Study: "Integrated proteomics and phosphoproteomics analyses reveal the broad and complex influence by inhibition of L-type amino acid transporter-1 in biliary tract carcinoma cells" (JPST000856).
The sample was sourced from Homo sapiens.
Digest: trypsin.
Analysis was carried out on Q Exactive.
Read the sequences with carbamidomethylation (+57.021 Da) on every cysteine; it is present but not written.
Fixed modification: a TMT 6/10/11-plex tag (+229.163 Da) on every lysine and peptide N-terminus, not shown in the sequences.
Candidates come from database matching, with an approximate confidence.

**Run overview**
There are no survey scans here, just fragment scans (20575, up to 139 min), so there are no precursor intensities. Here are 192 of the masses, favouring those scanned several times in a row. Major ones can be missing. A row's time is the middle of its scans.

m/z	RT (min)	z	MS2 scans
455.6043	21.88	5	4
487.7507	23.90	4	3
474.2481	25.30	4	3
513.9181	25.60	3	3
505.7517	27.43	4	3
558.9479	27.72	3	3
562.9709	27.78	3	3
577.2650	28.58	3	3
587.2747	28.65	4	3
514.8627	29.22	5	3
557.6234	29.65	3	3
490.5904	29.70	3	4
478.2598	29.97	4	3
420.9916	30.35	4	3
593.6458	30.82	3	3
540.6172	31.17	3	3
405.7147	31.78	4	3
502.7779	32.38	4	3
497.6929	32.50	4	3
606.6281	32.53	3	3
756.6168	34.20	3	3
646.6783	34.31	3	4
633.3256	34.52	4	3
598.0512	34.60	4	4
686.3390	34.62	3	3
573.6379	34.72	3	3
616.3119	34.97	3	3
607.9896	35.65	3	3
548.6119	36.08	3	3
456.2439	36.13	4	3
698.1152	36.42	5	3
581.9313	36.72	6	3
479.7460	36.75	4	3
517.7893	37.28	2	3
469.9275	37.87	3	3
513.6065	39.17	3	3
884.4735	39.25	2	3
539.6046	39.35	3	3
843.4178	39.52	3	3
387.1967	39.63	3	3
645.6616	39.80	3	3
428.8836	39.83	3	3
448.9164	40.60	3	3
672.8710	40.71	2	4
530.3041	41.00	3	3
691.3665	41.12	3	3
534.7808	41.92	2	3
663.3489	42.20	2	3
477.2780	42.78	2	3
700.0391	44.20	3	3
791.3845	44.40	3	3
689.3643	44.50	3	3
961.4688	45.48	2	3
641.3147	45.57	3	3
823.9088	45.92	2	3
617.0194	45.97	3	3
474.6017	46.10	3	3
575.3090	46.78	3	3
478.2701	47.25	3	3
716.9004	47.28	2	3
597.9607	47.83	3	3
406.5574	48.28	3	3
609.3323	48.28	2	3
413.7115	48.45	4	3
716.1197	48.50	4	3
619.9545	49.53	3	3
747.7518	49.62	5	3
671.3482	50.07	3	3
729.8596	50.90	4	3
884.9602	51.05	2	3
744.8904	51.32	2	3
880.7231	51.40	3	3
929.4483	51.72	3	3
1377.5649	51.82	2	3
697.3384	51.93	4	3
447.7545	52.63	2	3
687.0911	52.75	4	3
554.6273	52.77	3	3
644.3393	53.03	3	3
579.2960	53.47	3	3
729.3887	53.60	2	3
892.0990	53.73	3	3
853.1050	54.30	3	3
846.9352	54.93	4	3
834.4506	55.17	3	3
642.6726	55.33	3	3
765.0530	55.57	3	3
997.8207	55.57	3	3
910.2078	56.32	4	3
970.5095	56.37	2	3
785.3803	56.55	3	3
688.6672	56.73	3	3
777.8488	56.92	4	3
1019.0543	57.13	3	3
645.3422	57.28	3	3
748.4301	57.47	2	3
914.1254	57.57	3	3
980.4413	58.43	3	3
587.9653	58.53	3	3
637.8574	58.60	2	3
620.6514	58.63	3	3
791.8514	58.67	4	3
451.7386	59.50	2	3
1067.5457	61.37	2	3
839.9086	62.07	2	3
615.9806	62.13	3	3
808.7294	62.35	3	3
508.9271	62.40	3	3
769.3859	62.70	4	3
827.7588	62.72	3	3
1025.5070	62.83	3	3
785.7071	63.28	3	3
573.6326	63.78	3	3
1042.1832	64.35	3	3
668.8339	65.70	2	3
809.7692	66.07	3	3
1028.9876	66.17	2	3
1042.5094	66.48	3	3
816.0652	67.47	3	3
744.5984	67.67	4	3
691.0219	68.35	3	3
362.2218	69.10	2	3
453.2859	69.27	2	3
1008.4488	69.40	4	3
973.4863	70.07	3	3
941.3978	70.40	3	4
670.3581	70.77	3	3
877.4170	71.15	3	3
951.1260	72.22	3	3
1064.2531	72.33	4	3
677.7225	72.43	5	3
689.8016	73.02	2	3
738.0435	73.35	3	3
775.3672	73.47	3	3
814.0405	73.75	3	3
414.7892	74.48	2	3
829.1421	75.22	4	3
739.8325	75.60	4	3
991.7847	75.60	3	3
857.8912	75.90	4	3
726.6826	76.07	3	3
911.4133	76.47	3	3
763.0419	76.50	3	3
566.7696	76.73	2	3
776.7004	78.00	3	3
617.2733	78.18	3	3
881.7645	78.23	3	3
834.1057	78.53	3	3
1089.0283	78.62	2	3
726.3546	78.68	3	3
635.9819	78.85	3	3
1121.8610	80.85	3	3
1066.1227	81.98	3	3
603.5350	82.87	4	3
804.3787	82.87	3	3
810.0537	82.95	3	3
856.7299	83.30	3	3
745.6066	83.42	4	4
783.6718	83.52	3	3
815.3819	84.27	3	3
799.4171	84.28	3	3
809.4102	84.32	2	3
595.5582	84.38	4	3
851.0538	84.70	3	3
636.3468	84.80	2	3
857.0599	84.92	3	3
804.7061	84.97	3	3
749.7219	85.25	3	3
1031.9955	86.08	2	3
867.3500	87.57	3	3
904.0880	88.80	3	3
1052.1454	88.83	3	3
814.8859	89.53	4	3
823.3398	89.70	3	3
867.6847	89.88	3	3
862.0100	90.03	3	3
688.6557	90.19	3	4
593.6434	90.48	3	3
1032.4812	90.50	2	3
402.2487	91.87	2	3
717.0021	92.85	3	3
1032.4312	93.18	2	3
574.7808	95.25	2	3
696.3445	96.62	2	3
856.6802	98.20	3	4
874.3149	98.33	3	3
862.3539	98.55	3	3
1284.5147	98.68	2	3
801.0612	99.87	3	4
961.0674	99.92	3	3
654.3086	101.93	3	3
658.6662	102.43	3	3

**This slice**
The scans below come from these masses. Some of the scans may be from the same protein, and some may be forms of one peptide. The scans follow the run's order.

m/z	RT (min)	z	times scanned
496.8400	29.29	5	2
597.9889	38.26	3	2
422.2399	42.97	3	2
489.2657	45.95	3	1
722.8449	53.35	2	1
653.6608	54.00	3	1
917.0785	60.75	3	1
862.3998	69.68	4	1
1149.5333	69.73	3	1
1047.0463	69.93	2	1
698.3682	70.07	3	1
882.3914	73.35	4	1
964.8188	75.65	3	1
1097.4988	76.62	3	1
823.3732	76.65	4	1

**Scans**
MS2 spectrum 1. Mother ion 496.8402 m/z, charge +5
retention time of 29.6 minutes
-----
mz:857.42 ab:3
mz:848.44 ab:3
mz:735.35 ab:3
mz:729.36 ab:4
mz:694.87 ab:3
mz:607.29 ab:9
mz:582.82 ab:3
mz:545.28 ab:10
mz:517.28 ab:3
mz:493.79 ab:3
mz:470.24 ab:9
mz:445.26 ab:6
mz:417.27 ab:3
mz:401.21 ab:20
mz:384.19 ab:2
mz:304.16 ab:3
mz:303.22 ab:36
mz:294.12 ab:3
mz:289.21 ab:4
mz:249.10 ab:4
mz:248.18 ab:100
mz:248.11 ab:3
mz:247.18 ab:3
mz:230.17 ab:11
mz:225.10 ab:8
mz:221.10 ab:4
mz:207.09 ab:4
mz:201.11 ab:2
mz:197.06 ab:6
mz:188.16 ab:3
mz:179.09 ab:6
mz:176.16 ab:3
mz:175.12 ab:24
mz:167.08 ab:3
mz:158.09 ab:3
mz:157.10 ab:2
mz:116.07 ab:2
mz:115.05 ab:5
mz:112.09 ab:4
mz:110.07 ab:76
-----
Plausible peptides:
  NTLQAAHGNS[+79.9663]VTS[+79.9663]RPRPER	less likely, 10%
  NTLQAAHGNS[+79.9663]VT[+79.9663]SRPRPER	less likely, 5%
  NTLQAAHGNSVT[+79.9663]S[+79.9663]RPRPER	less likely, 5%
The doubt is over which residue is modified.
Fragments explained for the first candidate:
110.07,imm(H)
175.12,y1
401.21,y3
230.17,cleaved tag
445.26,b2
112.09,imm(R-NH3)
304.16,y2
158.09,y1-NH3
417.27,a2
384.19,y3-NH3
201.11,y3++

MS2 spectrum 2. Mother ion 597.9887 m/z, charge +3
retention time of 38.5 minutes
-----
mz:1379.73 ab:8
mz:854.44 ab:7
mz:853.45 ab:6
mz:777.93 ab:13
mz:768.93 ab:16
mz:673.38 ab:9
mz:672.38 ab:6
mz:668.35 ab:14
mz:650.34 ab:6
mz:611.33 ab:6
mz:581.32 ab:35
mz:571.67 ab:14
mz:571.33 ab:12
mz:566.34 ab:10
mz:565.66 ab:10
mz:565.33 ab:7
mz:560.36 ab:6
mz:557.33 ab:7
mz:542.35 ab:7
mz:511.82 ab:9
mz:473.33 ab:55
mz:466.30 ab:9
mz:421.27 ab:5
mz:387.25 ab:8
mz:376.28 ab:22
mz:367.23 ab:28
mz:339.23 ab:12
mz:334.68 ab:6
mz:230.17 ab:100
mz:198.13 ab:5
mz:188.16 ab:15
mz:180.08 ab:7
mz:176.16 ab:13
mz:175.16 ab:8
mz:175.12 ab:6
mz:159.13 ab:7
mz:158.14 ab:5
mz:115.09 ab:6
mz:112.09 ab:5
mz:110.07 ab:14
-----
Plausible peptides:
  HVDSLS[+79.9663]QRSPK	about even, 50%
  HVDSLSQRS[+79.9663]PK	about even, 50%
The doubt is over which residue is modified.
Fragments explained for the first candidate:
230.17,cleaved tag
473.33,y2
581.32,b3
367.23,b1
376.28,y1
668.35,b4
110.07,imm(H)
339.23,a1
565.66,prec-H3PO4+++ iso1
466.30,b2
542.35,y3-H2O
557.33,y8-H3PO4++
565.33,prec-H3PO4+++
334.68,b4++
650.34,b4-H2O
560.36,y3
611.33,b9-H3PO4++
112.09,imm(R-NH3)

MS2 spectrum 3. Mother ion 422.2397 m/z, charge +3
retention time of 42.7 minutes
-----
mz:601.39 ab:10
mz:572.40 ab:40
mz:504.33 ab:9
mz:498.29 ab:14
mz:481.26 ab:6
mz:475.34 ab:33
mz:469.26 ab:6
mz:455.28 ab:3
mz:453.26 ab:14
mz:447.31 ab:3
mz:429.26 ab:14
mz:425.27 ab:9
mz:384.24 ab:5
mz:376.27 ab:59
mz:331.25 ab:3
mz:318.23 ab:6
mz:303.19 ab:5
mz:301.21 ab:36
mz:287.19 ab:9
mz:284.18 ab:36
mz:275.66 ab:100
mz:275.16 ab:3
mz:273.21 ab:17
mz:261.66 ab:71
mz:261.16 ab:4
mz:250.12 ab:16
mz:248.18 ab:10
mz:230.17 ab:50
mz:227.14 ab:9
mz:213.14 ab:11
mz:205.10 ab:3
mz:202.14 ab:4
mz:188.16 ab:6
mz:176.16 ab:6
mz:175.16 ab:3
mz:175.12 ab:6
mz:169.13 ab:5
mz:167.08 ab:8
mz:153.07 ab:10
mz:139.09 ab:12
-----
Plausible peptides:
  AQS[+79.9663]PPVK	almost certain, 99%
Peaks accounted for:
376.27,y1
230.17,cleaved tag
572.40,y3
301.21,b1
475.34,y2
273.21,a1
429.26,b2
498.29,b3-H3PO4

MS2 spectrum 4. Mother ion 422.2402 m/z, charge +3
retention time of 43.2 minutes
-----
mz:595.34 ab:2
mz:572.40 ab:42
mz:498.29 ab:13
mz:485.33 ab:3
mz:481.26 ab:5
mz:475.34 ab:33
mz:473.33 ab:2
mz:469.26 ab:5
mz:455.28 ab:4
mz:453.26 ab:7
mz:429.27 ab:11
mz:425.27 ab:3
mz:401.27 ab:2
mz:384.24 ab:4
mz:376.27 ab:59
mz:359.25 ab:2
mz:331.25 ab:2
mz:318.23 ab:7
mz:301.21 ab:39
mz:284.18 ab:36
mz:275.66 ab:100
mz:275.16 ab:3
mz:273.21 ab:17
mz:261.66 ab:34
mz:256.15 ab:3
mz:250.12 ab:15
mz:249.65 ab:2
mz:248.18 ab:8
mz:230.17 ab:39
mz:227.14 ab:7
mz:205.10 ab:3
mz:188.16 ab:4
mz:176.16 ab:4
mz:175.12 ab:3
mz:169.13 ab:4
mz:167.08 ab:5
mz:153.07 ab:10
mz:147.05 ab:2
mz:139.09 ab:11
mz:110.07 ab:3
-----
The same precursor as scan 3. Recurring here: that scan's b1, b2, y1, y2 and y3.
Plausible peptides:
  AQS[+79.9663]PPVK	almost certain, 99%
Peaks accounted for:
376.27,y1
572.40,y3
230.17,cleaved tag
301.21,b1
475.34,y2
273.21,a1
498.29,b3-H3PO4
429.27,b2
359.25,y1-NH3
401.27,a2
595.34,b4-H3PO4

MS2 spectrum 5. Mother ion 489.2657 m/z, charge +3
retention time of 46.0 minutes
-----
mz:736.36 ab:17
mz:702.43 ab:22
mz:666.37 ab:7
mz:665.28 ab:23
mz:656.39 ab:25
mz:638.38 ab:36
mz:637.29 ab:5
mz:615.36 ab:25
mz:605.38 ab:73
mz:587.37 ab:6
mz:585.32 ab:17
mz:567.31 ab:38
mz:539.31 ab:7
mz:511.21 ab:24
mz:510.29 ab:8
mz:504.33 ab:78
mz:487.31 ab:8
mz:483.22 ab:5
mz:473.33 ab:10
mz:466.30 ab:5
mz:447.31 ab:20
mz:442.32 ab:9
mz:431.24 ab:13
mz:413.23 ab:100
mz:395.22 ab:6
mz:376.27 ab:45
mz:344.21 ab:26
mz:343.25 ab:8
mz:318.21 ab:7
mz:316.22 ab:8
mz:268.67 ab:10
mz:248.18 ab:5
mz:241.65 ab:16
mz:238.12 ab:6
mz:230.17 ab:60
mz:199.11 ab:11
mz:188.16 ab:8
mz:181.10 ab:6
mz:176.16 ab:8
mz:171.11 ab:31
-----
Plausible peptides:
  NS[+79.9663]PGVPTGAK	almost certain, 99%
Peaks accounted for:
413.23,b2-H3PO4
504.33,y3
605.38,y4
230.17,cleaved tag
376.27,y1
567.31,b4-H3PO4
171.11,int(PT-CO)
344.21,b1
511.21,b2
665.28,b4
702.43,y5
447.31,y2
199.11,int(PT)
316.22,a1
487.31,y3-NH3
510.29,b3-H3PO4
666.37,b5-H3PO4
181.10,int(PT-H2O)
587.37,y4-H2O
637.29,a4
483.22,a2

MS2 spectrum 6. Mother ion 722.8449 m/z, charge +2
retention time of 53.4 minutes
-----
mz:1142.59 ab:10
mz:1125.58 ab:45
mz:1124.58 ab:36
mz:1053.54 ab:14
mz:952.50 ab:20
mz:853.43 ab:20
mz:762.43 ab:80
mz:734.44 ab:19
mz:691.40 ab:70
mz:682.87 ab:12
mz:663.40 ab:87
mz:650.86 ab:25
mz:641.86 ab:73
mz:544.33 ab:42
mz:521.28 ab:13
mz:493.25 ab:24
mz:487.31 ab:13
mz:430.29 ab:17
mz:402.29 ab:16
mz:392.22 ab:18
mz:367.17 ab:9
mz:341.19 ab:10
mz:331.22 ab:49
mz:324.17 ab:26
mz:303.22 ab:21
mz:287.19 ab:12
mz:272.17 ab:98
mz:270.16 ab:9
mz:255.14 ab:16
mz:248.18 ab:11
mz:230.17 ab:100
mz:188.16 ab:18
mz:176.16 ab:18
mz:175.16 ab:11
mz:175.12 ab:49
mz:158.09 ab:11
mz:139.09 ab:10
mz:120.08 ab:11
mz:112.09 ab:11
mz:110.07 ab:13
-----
Plausible peptides:
  TVGGFAPM[+15.9949]S[+79.9663]PR	almost certain, 99%
Peaks accounted for:
230.17,cleaved tag
272.17,y2
663.40,a5
762.43,b6
691.40,b5
175.12,y1
331.22,b1
544.33,b4
303.22,a1
734.44,a6
430.29,b2
255.14,y2-NH3
402.29,a2
487.31,b3
158.09,y1-NH3
120.08,imm(F)
112.09,imm(R-NH3)
341.19,y3-H3PO4

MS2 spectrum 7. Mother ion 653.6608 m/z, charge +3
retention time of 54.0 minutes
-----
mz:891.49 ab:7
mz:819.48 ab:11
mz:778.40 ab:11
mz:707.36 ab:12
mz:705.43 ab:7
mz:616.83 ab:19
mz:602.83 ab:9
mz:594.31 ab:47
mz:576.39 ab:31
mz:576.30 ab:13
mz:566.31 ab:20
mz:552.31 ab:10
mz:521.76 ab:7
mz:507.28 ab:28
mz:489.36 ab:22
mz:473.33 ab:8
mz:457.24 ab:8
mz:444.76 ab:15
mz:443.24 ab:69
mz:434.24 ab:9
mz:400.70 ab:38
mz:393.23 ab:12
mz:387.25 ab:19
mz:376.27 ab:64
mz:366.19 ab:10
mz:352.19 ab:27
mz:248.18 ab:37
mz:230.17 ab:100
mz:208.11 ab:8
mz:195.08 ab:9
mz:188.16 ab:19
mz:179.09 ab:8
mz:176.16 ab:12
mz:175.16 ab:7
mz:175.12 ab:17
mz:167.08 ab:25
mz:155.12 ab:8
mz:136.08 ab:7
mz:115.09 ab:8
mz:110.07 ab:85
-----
Plausible peptides:
  YNSHS[+79.9663]LENESIK	almost certain, 98%
Peaks accounted for:
230.17,cleaved tag
110.07,imm(H)
376.27,y1
594.31,b3
400.70,b5-H3PO4++
576.39,y3
507.28,b2
489.36,y2
566.31,a3
576.30,b3-H2O
393.23,b1
819.48,y5
366.19,b4++
457.24,b6-H3PO4++
521.76,b7-H3PO4++
705.43,y4
136.08,imm(Y)

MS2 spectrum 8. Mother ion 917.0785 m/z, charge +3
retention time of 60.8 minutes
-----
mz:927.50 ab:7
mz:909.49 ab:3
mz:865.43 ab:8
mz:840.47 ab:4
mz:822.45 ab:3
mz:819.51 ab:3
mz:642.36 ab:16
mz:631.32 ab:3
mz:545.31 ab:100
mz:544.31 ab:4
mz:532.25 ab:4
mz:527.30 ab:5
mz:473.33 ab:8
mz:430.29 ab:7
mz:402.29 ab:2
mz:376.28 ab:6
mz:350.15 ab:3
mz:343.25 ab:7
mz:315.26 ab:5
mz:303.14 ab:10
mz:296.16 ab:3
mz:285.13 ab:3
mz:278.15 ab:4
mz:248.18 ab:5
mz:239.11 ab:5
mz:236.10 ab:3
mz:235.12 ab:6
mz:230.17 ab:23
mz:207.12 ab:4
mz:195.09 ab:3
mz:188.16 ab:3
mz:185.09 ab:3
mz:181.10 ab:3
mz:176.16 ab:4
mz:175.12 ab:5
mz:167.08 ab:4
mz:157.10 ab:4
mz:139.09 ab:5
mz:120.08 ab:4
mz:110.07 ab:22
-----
Plausible peptides:
  LSDPPTSPSS[+79.9663]PSQM[+15.9949]M[+15.9949]PHVQTHF	about even, 55%
  LSDPPTSPSSPS[+79.9663]QM[+15.9949]M[+15.9949]PHVQTHF	less likely, 15%
  LSDPPTSPS[+79.9663]SPSQM[+15.9949]M[+15.9949]PHVQTHF	less likely, 15%
The doubt is over which residue is modified.
Fragments explained for the first candidate:
545.31,b3
230.17,cleaved tag
110.07,imm(H)
642.36,b4
303.14,y2
865.43,y7
430.29,b2
927.50,b7
343.25,b1
235.12,int(PH)
315.26,a1
527.30,b3-H2O
239.11,int(TH)
840.47,b6
167.08,int(SP-H2O)
278.15,int(PPT-H2O)
157.10,int(SP-CO)
120.08,imm(F)
532.25,y4
207.12,int(PH-CO)
631.32,y5
909.49,b7-H2O
185.09,int(SP)
822.45,b6-H2O
296.16,int(PPT)
285.13,y2-H2O
402.29,a2

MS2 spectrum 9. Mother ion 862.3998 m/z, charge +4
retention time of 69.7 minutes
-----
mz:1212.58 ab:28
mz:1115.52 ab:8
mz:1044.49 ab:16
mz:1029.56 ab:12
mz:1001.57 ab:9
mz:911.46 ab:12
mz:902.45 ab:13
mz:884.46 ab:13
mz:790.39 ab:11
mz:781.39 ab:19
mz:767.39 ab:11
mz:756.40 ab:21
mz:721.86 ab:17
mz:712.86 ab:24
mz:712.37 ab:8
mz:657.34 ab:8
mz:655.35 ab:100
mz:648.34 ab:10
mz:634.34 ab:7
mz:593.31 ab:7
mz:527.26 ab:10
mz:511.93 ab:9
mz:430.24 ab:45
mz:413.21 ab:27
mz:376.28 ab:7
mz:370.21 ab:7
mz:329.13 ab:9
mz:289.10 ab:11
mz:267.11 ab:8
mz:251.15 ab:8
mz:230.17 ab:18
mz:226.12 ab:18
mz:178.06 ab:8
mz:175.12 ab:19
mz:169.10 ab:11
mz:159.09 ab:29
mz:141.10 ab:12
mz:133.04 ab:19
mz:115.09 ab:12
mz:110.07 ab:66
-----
Plausible peptides:
  RAELGSWSS[+79.9663]QEHLEWEPACQTPQPSAR	about even, 50%
  RAELGSWS[+79.9663]SQEHLEWEPACQTPQPSAR	about even, 40%
  RAELGS[+79.9663]WSSQEHLEWEPACQTPQPSAR	less likely, 5%
The doubt is over which residue is modified.
Fragments explained for the first candidate:
655.35,y6
110.07,imm(H)
430.24,y4
159.09,imm(W)
1212.58,y11
413.21,y4-NH3
756.40,y7
133.04,imm(C(cam))
175.12,y1
230.17,cleaved tag
226.12,int(PQ)
721.86,b11-H3PO4++
1044.49,y9
884.46,y8
141.10,int(PA-CO)
911.46,b14-H3PO4++
1029.56,b7
169.10,int(PA)
289.10,int(CQ)
790.39,b12-H3PO4++
1001.57,a7
329.13,int(PAC)
267.11,int(EH)
251.15,int(HL)
1115.52,y10
657.34,b10-H3PO4++
593.31,b9-H3PO4++

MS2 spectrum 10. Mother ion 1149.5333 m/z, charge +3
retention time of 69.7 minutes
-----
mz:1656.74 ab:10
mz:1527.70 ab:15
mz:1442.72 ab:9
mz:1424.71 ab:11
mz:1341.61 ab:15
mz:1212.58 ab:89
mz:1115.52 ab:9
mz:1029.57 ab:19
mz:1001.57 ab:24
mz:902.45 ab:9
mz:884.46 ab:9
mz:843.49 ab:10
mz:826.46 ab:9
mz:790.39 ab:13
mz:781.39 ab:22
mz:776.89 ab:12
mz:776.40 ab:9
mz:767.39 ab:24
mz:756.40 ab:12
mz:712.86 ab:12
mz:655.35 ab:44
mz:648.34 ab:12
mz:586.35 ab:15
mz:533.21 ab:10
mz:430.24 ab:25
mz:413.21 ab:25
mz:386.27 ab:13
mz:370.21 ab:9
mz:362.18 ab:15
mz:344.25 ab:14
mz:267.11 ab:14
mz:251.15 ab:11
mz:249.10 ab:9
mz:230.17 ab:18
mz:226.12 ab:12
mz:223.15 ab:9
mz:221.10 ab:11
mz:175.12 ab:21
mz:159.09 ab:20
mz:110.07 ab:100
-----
Plausible peptides:
  RAELGSWS[+79.9663]SQEHLEWEPACQTPQPSAR	about even, 50%
  RAELGSWSS[+79.9663]QEHLEWEPACQTPQPSAR	about even, 50%
The doubt is over which residue is modified.
Fragments explained for the first candidate:
110.07,imm(H)
1212.58,y11
655.35,y6
430.24,y4
413.21,y4-NH3
1001.57,a7
175.12,y1
159.09,imm(W)
1029.57,b7
230.17,cleaved tag
1341.61,y12
1527.70,y13
586.35,b3
267.11,int(EH)
386.27,b1
790.39,b12-H3PO4++
756.40,y7
226.12,int(PQ)
251.15,int(HL)
843.49,b6
1656.74,y14
884.46,y8
826.46,b6-NH3
1442.72,b11-H3PO4
1115.52,y10
223.15,int(HL-CO)
249.10,int(EH-H2O)

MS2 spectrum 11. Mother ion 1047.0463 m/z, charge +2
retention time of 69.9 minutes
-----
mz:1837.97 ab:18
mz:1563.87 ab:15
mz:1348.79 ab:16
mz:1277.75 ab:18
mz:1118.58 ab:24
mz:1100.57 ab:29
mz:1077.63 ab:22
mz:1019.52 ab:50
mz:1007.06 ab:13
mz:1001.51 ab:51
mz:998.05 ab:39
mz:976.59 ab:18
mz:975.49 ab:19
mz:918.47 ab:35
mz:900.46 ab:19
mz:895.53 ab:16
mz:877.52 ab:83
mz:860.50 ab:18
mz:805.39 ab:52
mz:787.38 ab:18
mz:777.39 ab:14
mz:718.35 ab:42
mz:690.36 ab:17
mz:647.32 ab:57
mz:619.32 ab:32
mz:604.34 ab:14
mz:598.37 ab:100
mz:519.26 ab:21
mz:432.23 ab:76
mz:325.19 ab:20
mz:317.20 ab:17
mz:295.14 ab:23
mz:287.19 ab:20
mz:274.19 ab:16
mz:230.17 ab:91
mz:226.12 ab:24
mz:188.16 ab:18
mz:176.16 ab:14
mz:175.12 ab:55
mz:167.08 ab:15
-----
Plausible peptides:
  SDSQASLTVPLS[+79.9663]PQVVR	almost certain, 99%
Peaks accounted for:
598.37,y5
230.17,cleaved tag
877.52,y8-H3PO4
432.23,b2
647.32,b4
175.12,y1
805.39,b6
1001.51,b8-H2O
1019.52,b8
718.35,b5
998.05,prec-H3PO4++
918.47,b7
619.32,a4
1100.57,b9-H2O
1118.58,b9
226.12,int(PQ)
1077.63,y10-H3PO4
519.26,b3
325.19,int(PQV)
900.46,b7-H2O
975.49,y8
1277.75,y12-H3PO4
787.38,b6-H2O
976.59,y9-H3PO4
690.36,a5
317.20,b1
274.19,y2
1348.79,y13-H3PO4
1563.87,y15-H3PO4
777.39,a6

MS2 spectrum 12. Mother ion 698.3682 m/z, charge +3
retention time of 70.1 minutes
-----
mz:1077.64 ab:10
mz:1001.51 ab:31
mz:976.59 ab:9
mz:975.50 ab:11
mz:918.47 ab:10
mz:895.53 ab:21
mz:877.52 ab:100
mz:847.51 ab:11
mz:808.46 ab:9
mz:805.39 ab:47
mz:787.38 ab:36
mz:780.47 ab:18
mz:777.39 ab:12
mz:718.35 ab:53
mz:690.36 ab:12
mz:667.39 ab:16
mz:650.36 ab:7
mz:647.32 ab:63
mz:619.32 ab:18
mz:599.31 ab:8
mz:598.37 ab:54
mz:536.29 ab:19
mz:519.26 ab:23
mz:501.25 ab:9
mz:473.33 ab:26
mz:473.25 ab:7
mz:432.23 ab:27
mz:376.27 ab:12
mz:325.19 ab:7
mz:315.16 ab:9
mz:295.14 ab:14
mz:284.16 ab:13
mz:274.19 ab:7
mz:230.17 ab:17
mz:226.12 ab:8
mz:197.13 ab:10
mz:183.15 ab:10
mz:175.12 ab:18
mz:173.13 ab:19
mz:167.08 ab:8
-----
The same neutral mass as scan 11, in a different charge state and at about the same time. Recurring here: scan 11's b4, b5, b6, b7, y1, y2, y5 and y8.
Plausible peptides:
  SDSQASLTVPLS[+79.9663]PQVVR	almost certain, 99%
Peaks accounted for:
877.52,y8-H3PO4
647.32,b4
598.37,y5
718.35,b5
805.39,b6
787.38,b6-H2O
1001.51,b8-H2O
432.23,b2
519.26,b3
780.47,y7-H3PO4
619.32,a4
175.12,y1
230.17,cleaved tag
667.39,y6-H3PO4
690.36,a5
777.39,a6
975.50,y8
1077.64,y10-H3PO4
197.13,int(VP)
918.47,b7
976.59,y9-H3PO4
501.25,b3-H2O
226.12,int(PQ)
325.19,int(PQV)
274.19,y2

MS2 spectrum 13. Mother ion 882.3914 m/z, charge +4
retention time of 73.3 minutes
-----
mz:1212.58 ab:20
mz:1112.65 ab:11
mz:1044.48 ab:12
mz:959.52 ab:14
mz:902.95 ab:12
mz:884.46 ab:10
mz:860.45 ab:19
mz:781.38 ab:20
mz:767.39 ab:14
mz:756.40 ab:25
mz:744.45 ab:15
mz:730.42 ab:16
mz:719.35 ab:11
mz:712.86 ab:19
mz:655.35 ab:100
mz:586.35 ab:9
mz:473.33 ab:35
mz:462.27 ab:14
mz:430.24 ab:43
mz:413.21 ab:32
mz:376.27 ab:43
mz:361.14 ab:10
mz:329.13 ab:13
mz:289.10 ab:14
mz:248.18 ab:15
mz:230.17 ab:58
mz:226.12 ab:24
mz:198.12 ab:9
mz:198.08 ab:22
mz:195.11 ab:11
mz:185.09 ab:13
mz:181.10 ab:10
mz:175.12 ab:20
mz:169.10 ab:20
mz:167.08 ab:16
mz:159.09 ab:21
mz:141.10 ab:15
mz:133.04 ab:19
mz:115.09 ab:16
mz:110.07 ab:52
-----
Plausible peptides:
  RAELGS[+79.9663]WS[+79.9663]SQEHLEWEPACQTPQPSAR	less likely, 35%
  RAELGS[+79.9663]WSS[+79.9663]QEHLEWEPACQTPQPSAR	less likely, 35%
  RAELGSWS[+79.9663]S[+79.9663]QEHLEWEPACQTPQPSAR	less likely, 20%
The doubt is over which residue is modified.
Fragments explained for the first candidate:
655.35,y6
230.17,cleaved tag
110.07,imm(H)
430.24,y4
413.21,y4-NH3
756.40,y7
159.09,imm(W)
1212.58,y11
175.12,y1
133.04,imm(C(cam))
329.13,int(PAC)
1044.48,y9
884.46,y8
586.35,b3

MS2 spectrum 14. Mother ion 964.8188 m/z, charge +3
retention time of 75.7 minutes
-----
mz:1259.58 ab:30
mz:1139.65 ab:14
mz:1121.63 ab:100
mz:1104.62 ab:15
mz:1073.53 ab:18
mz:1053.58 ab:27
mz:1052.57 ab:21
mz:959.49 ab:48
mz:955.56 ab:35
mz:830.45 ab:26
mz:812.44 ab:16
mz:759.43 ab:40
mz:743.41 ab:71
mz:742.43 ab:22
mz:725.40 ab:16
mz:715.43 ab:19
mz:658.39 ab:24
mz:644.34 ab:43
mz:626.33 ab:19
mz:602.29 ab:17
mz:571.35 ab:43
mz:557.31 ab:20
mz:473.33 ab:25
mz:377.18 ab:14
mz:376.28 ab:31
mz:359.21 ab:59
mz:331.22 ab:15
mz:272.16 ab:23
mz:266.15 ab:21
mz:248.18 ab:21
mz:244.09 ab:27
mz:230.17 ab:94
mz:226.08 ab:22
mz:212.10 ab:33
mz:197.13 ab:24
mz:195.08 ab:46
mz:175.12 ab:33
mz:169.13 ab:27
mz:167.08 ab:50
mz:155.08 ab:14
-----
Plausible peptides:
  EPTSVSENEGISTIPS[+79.9663]PVTSPVLSR	more likely than not, 75%
  EPTSVSENEGIST[+79.9663]IPSPVTSPVLSR	less likely, 15%
  EPTSVSENEGIS[+79.9663]TIPSPVTSPVLSR	less likely, 10%
The doubt is over which residue is modified.
Fragments explained for the first candidate:
1121.63,y11-H3PO4
230.17,cleaved tag
743.41,b5
359.21,b1
959.49,b7
644.34,b4
571.35,y5
759.43,y7
955.56,y9
175.12,y1
1259.58,b10
169.13,int(PV-CO)
244.09,int(EN)
830.45,b6
197.13,int(PV)
658.39,y6
226.08,int(EN-H2O)
557.31,b3
626.33,b4-H2O
1073.53,b8
812.44,b6-H2O
725.40,b5-H2O
331.22,a1

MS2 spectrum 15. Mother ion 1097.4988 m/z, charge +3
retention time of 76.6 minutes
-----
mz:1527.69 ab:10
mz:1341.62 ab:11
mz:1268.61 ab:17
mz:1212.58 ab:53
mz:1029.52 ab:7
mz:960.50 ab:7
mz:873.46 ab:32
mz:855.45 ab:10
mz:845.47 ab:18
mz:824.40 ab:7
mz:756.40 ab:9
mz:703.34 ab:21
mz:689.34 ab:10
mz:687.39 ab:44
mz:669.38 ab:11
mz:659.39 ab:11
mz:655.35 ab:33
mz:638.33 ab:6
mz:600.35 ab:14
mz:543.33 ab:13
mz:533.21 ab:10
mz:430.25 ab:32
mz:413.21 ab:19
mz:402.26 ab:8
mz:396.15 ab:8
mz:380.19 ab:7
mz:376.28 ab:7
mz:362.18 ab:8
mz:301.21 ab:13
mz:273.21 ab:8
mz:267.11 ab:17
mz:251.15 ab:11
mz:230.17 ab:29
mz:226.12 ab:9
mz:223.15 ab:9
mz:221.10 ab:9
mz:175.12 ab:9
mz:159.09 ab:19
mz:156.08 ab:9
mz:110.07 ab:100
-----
Plausible peptides:
  AELGSWSS[+79.9663]QEHLEWEPACQTPQPSAR	highly likely, 95%
Peaks accounted for:
110.07,imm(H)
1212.58,y11
687.39,b5
655.35,y6
430.25,b2
873.46,b6
230.17,cleaved tag
159.09,imm(W)
413.21,y4-NH3
845.47,a6
267.11,int(EH)
600.35,b4
543.33,b3
301.21,b1
669.38,b5-H2O
251.15,int(HL)
1341.62,y12
659.39,a5
855.45,b6-H2O
1527.69,y13
223.15,int(HL-CO)
175.12,y1
756.40,y7
226.12,int(PQ)
402.26,a2
273.21,a1
362.18,int(EHL-H2O)
960.50,b7
380.19,int(EHL)
1029.52,b8-H3PO4
638.33,y6-NH3

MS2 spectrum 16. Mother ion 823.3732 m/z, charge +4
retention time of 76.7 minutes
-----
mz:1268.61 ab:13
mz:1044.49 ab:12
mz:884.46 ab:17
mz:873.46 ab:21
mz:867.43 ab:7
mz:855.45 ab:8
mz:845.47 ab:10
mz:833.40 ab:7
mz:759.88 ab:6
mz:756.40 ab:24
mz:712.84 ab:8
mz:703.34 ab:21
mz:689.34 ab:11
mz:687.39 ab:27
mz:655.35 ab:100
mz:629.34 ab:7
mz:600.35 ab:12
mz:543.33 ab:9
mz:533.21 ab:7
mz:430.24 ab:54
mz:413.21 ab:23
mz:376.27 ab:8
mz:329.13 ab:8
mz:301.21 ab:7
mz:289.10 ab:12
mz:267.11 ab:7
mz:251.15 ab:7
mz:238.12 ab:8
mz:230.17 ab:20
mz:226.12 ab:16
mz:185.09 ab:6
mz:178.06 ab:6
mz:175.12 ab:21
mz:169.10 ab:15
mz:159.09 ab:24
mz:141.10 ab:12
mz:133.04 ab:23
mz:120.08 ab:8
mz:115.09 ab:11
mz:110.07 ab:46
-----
The same neutral mass as scan 15, in a different charge state and at about the same time. Shared peaks include scan 15's b1, b3, b4, b5, b6, y1, y6 and y7.
Plausible peptides:
  AELGSWSS[+79.9663]QEHLEWEPACQTPQPSAR	about even, 60%
  AELGSWS[+79.9663]SQEHLEWEPACQTPQPSAR	less likely, 30%
The doubt is over which residue is modified.
Fragments explained for the first candidate:
655.35,y6
430.24,y4
110.07,imm(H)
687.39,b5
159.09,imm(W)
756.40,y7
413.21,y4-NH3
133.04,imm(C(cam))
175.12,y1
873.46,b6
230.17,cleaved tag
884.46,y8
226.12,int(PQ)
169.10,int(PA)
141.10,int(PA-CO)
289.10,int(CQ)
1044.49,y9
600.35,b4
845.47,a6
543.33,b3
855.45,b6-H2O
329.13,int(PAC)
251.15,int(HL)
867.43,y8-NH3
301.21,b1
267.11,int(EH)
833.40,b13-H3PO4++
185.09,int(PS)

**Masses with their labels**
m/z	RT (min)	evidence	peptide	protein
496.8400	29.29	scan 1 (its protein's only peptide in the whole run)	NTLQAAHGNS[+79.9663]VTS[+79.9663]RPRPER (only a guess)	ZNF407, if the peptide is right (rests on one peptide)
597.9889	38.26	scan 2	HVDSLS[+79.9663]QRSPK (site uncertain)	SEPTIN9
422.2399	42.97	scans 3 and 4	AQS[+79.9663]PPVK	KIFC3
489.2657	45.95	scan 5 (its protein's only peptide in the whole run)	NS[+79.9663]PGVPTGAK	GOLGA2 (rests on one peptide)
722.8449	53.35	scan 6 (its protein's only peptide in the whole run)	TVGGFAPM[+15.9949]S[+79.9663]PR	SUPT5H (rests on one peptide)
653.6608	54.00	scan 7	YNSHS[+79.9663]LENESIK	MTM1
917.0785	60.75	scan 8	LSDPPTSPSS[+79.9663]PSQM[+15.9949]M[+15.9949]PHVQTHF (site uncertain)	MTM1
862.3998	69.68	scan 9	RAELGSWSS[+79.9663]QEHLEWEPACQTPQPSAR (site uncertain)	KIFC3
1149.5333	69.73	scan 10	RAELGSWS[+79.9663]SQEHLEWEPACQTPQPSAR (site uncertain)	KIFC3
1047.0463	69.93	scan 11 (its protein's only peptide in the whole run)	SDSQASLTVPLS[+79.9663]PQVVR	SMCR8 (rests on one peptide)
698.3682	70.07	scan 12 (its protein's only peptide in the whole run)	SDSQASLTVPLS[+79.9663]PQVVR	SMCR8 (rests on one peptide)
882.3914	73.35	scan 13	RAELGS[+79.9663]WS[+79.9663]SQEHLEWEPACQTPQPSAR (site uncertain)	KIFC3
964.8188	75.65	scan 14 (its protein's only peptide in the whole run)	EPTSVSENEGISTIPS[+79.9663]PVTSPVLSR (site uncertain)	DDHD1 (rests on one peptide)
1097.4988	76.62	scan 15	AELGSWSS[+79.9663]QEHLEWEPACQTPQPSAR	KIFC3
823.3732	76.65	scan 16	AELGSWSS[+79.9663]QEHLEWEPACQTPQPSAR (site uncertain)	KIFC3

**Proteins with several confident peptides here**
- Scans 3, 4, 9, 10, 13, 15 and 16: 3 peptides of Kinesin-like protein KIFC3 (KIFC3, Q9BVG8). These scans cover residues 249-255 and 776-802 of its 833 residues.
- Scans 7 and 8: 2 peptides of Myotubularin (MTM1, Q13496). These scans cover residues 9-20 and 582-603 of its 603 residues.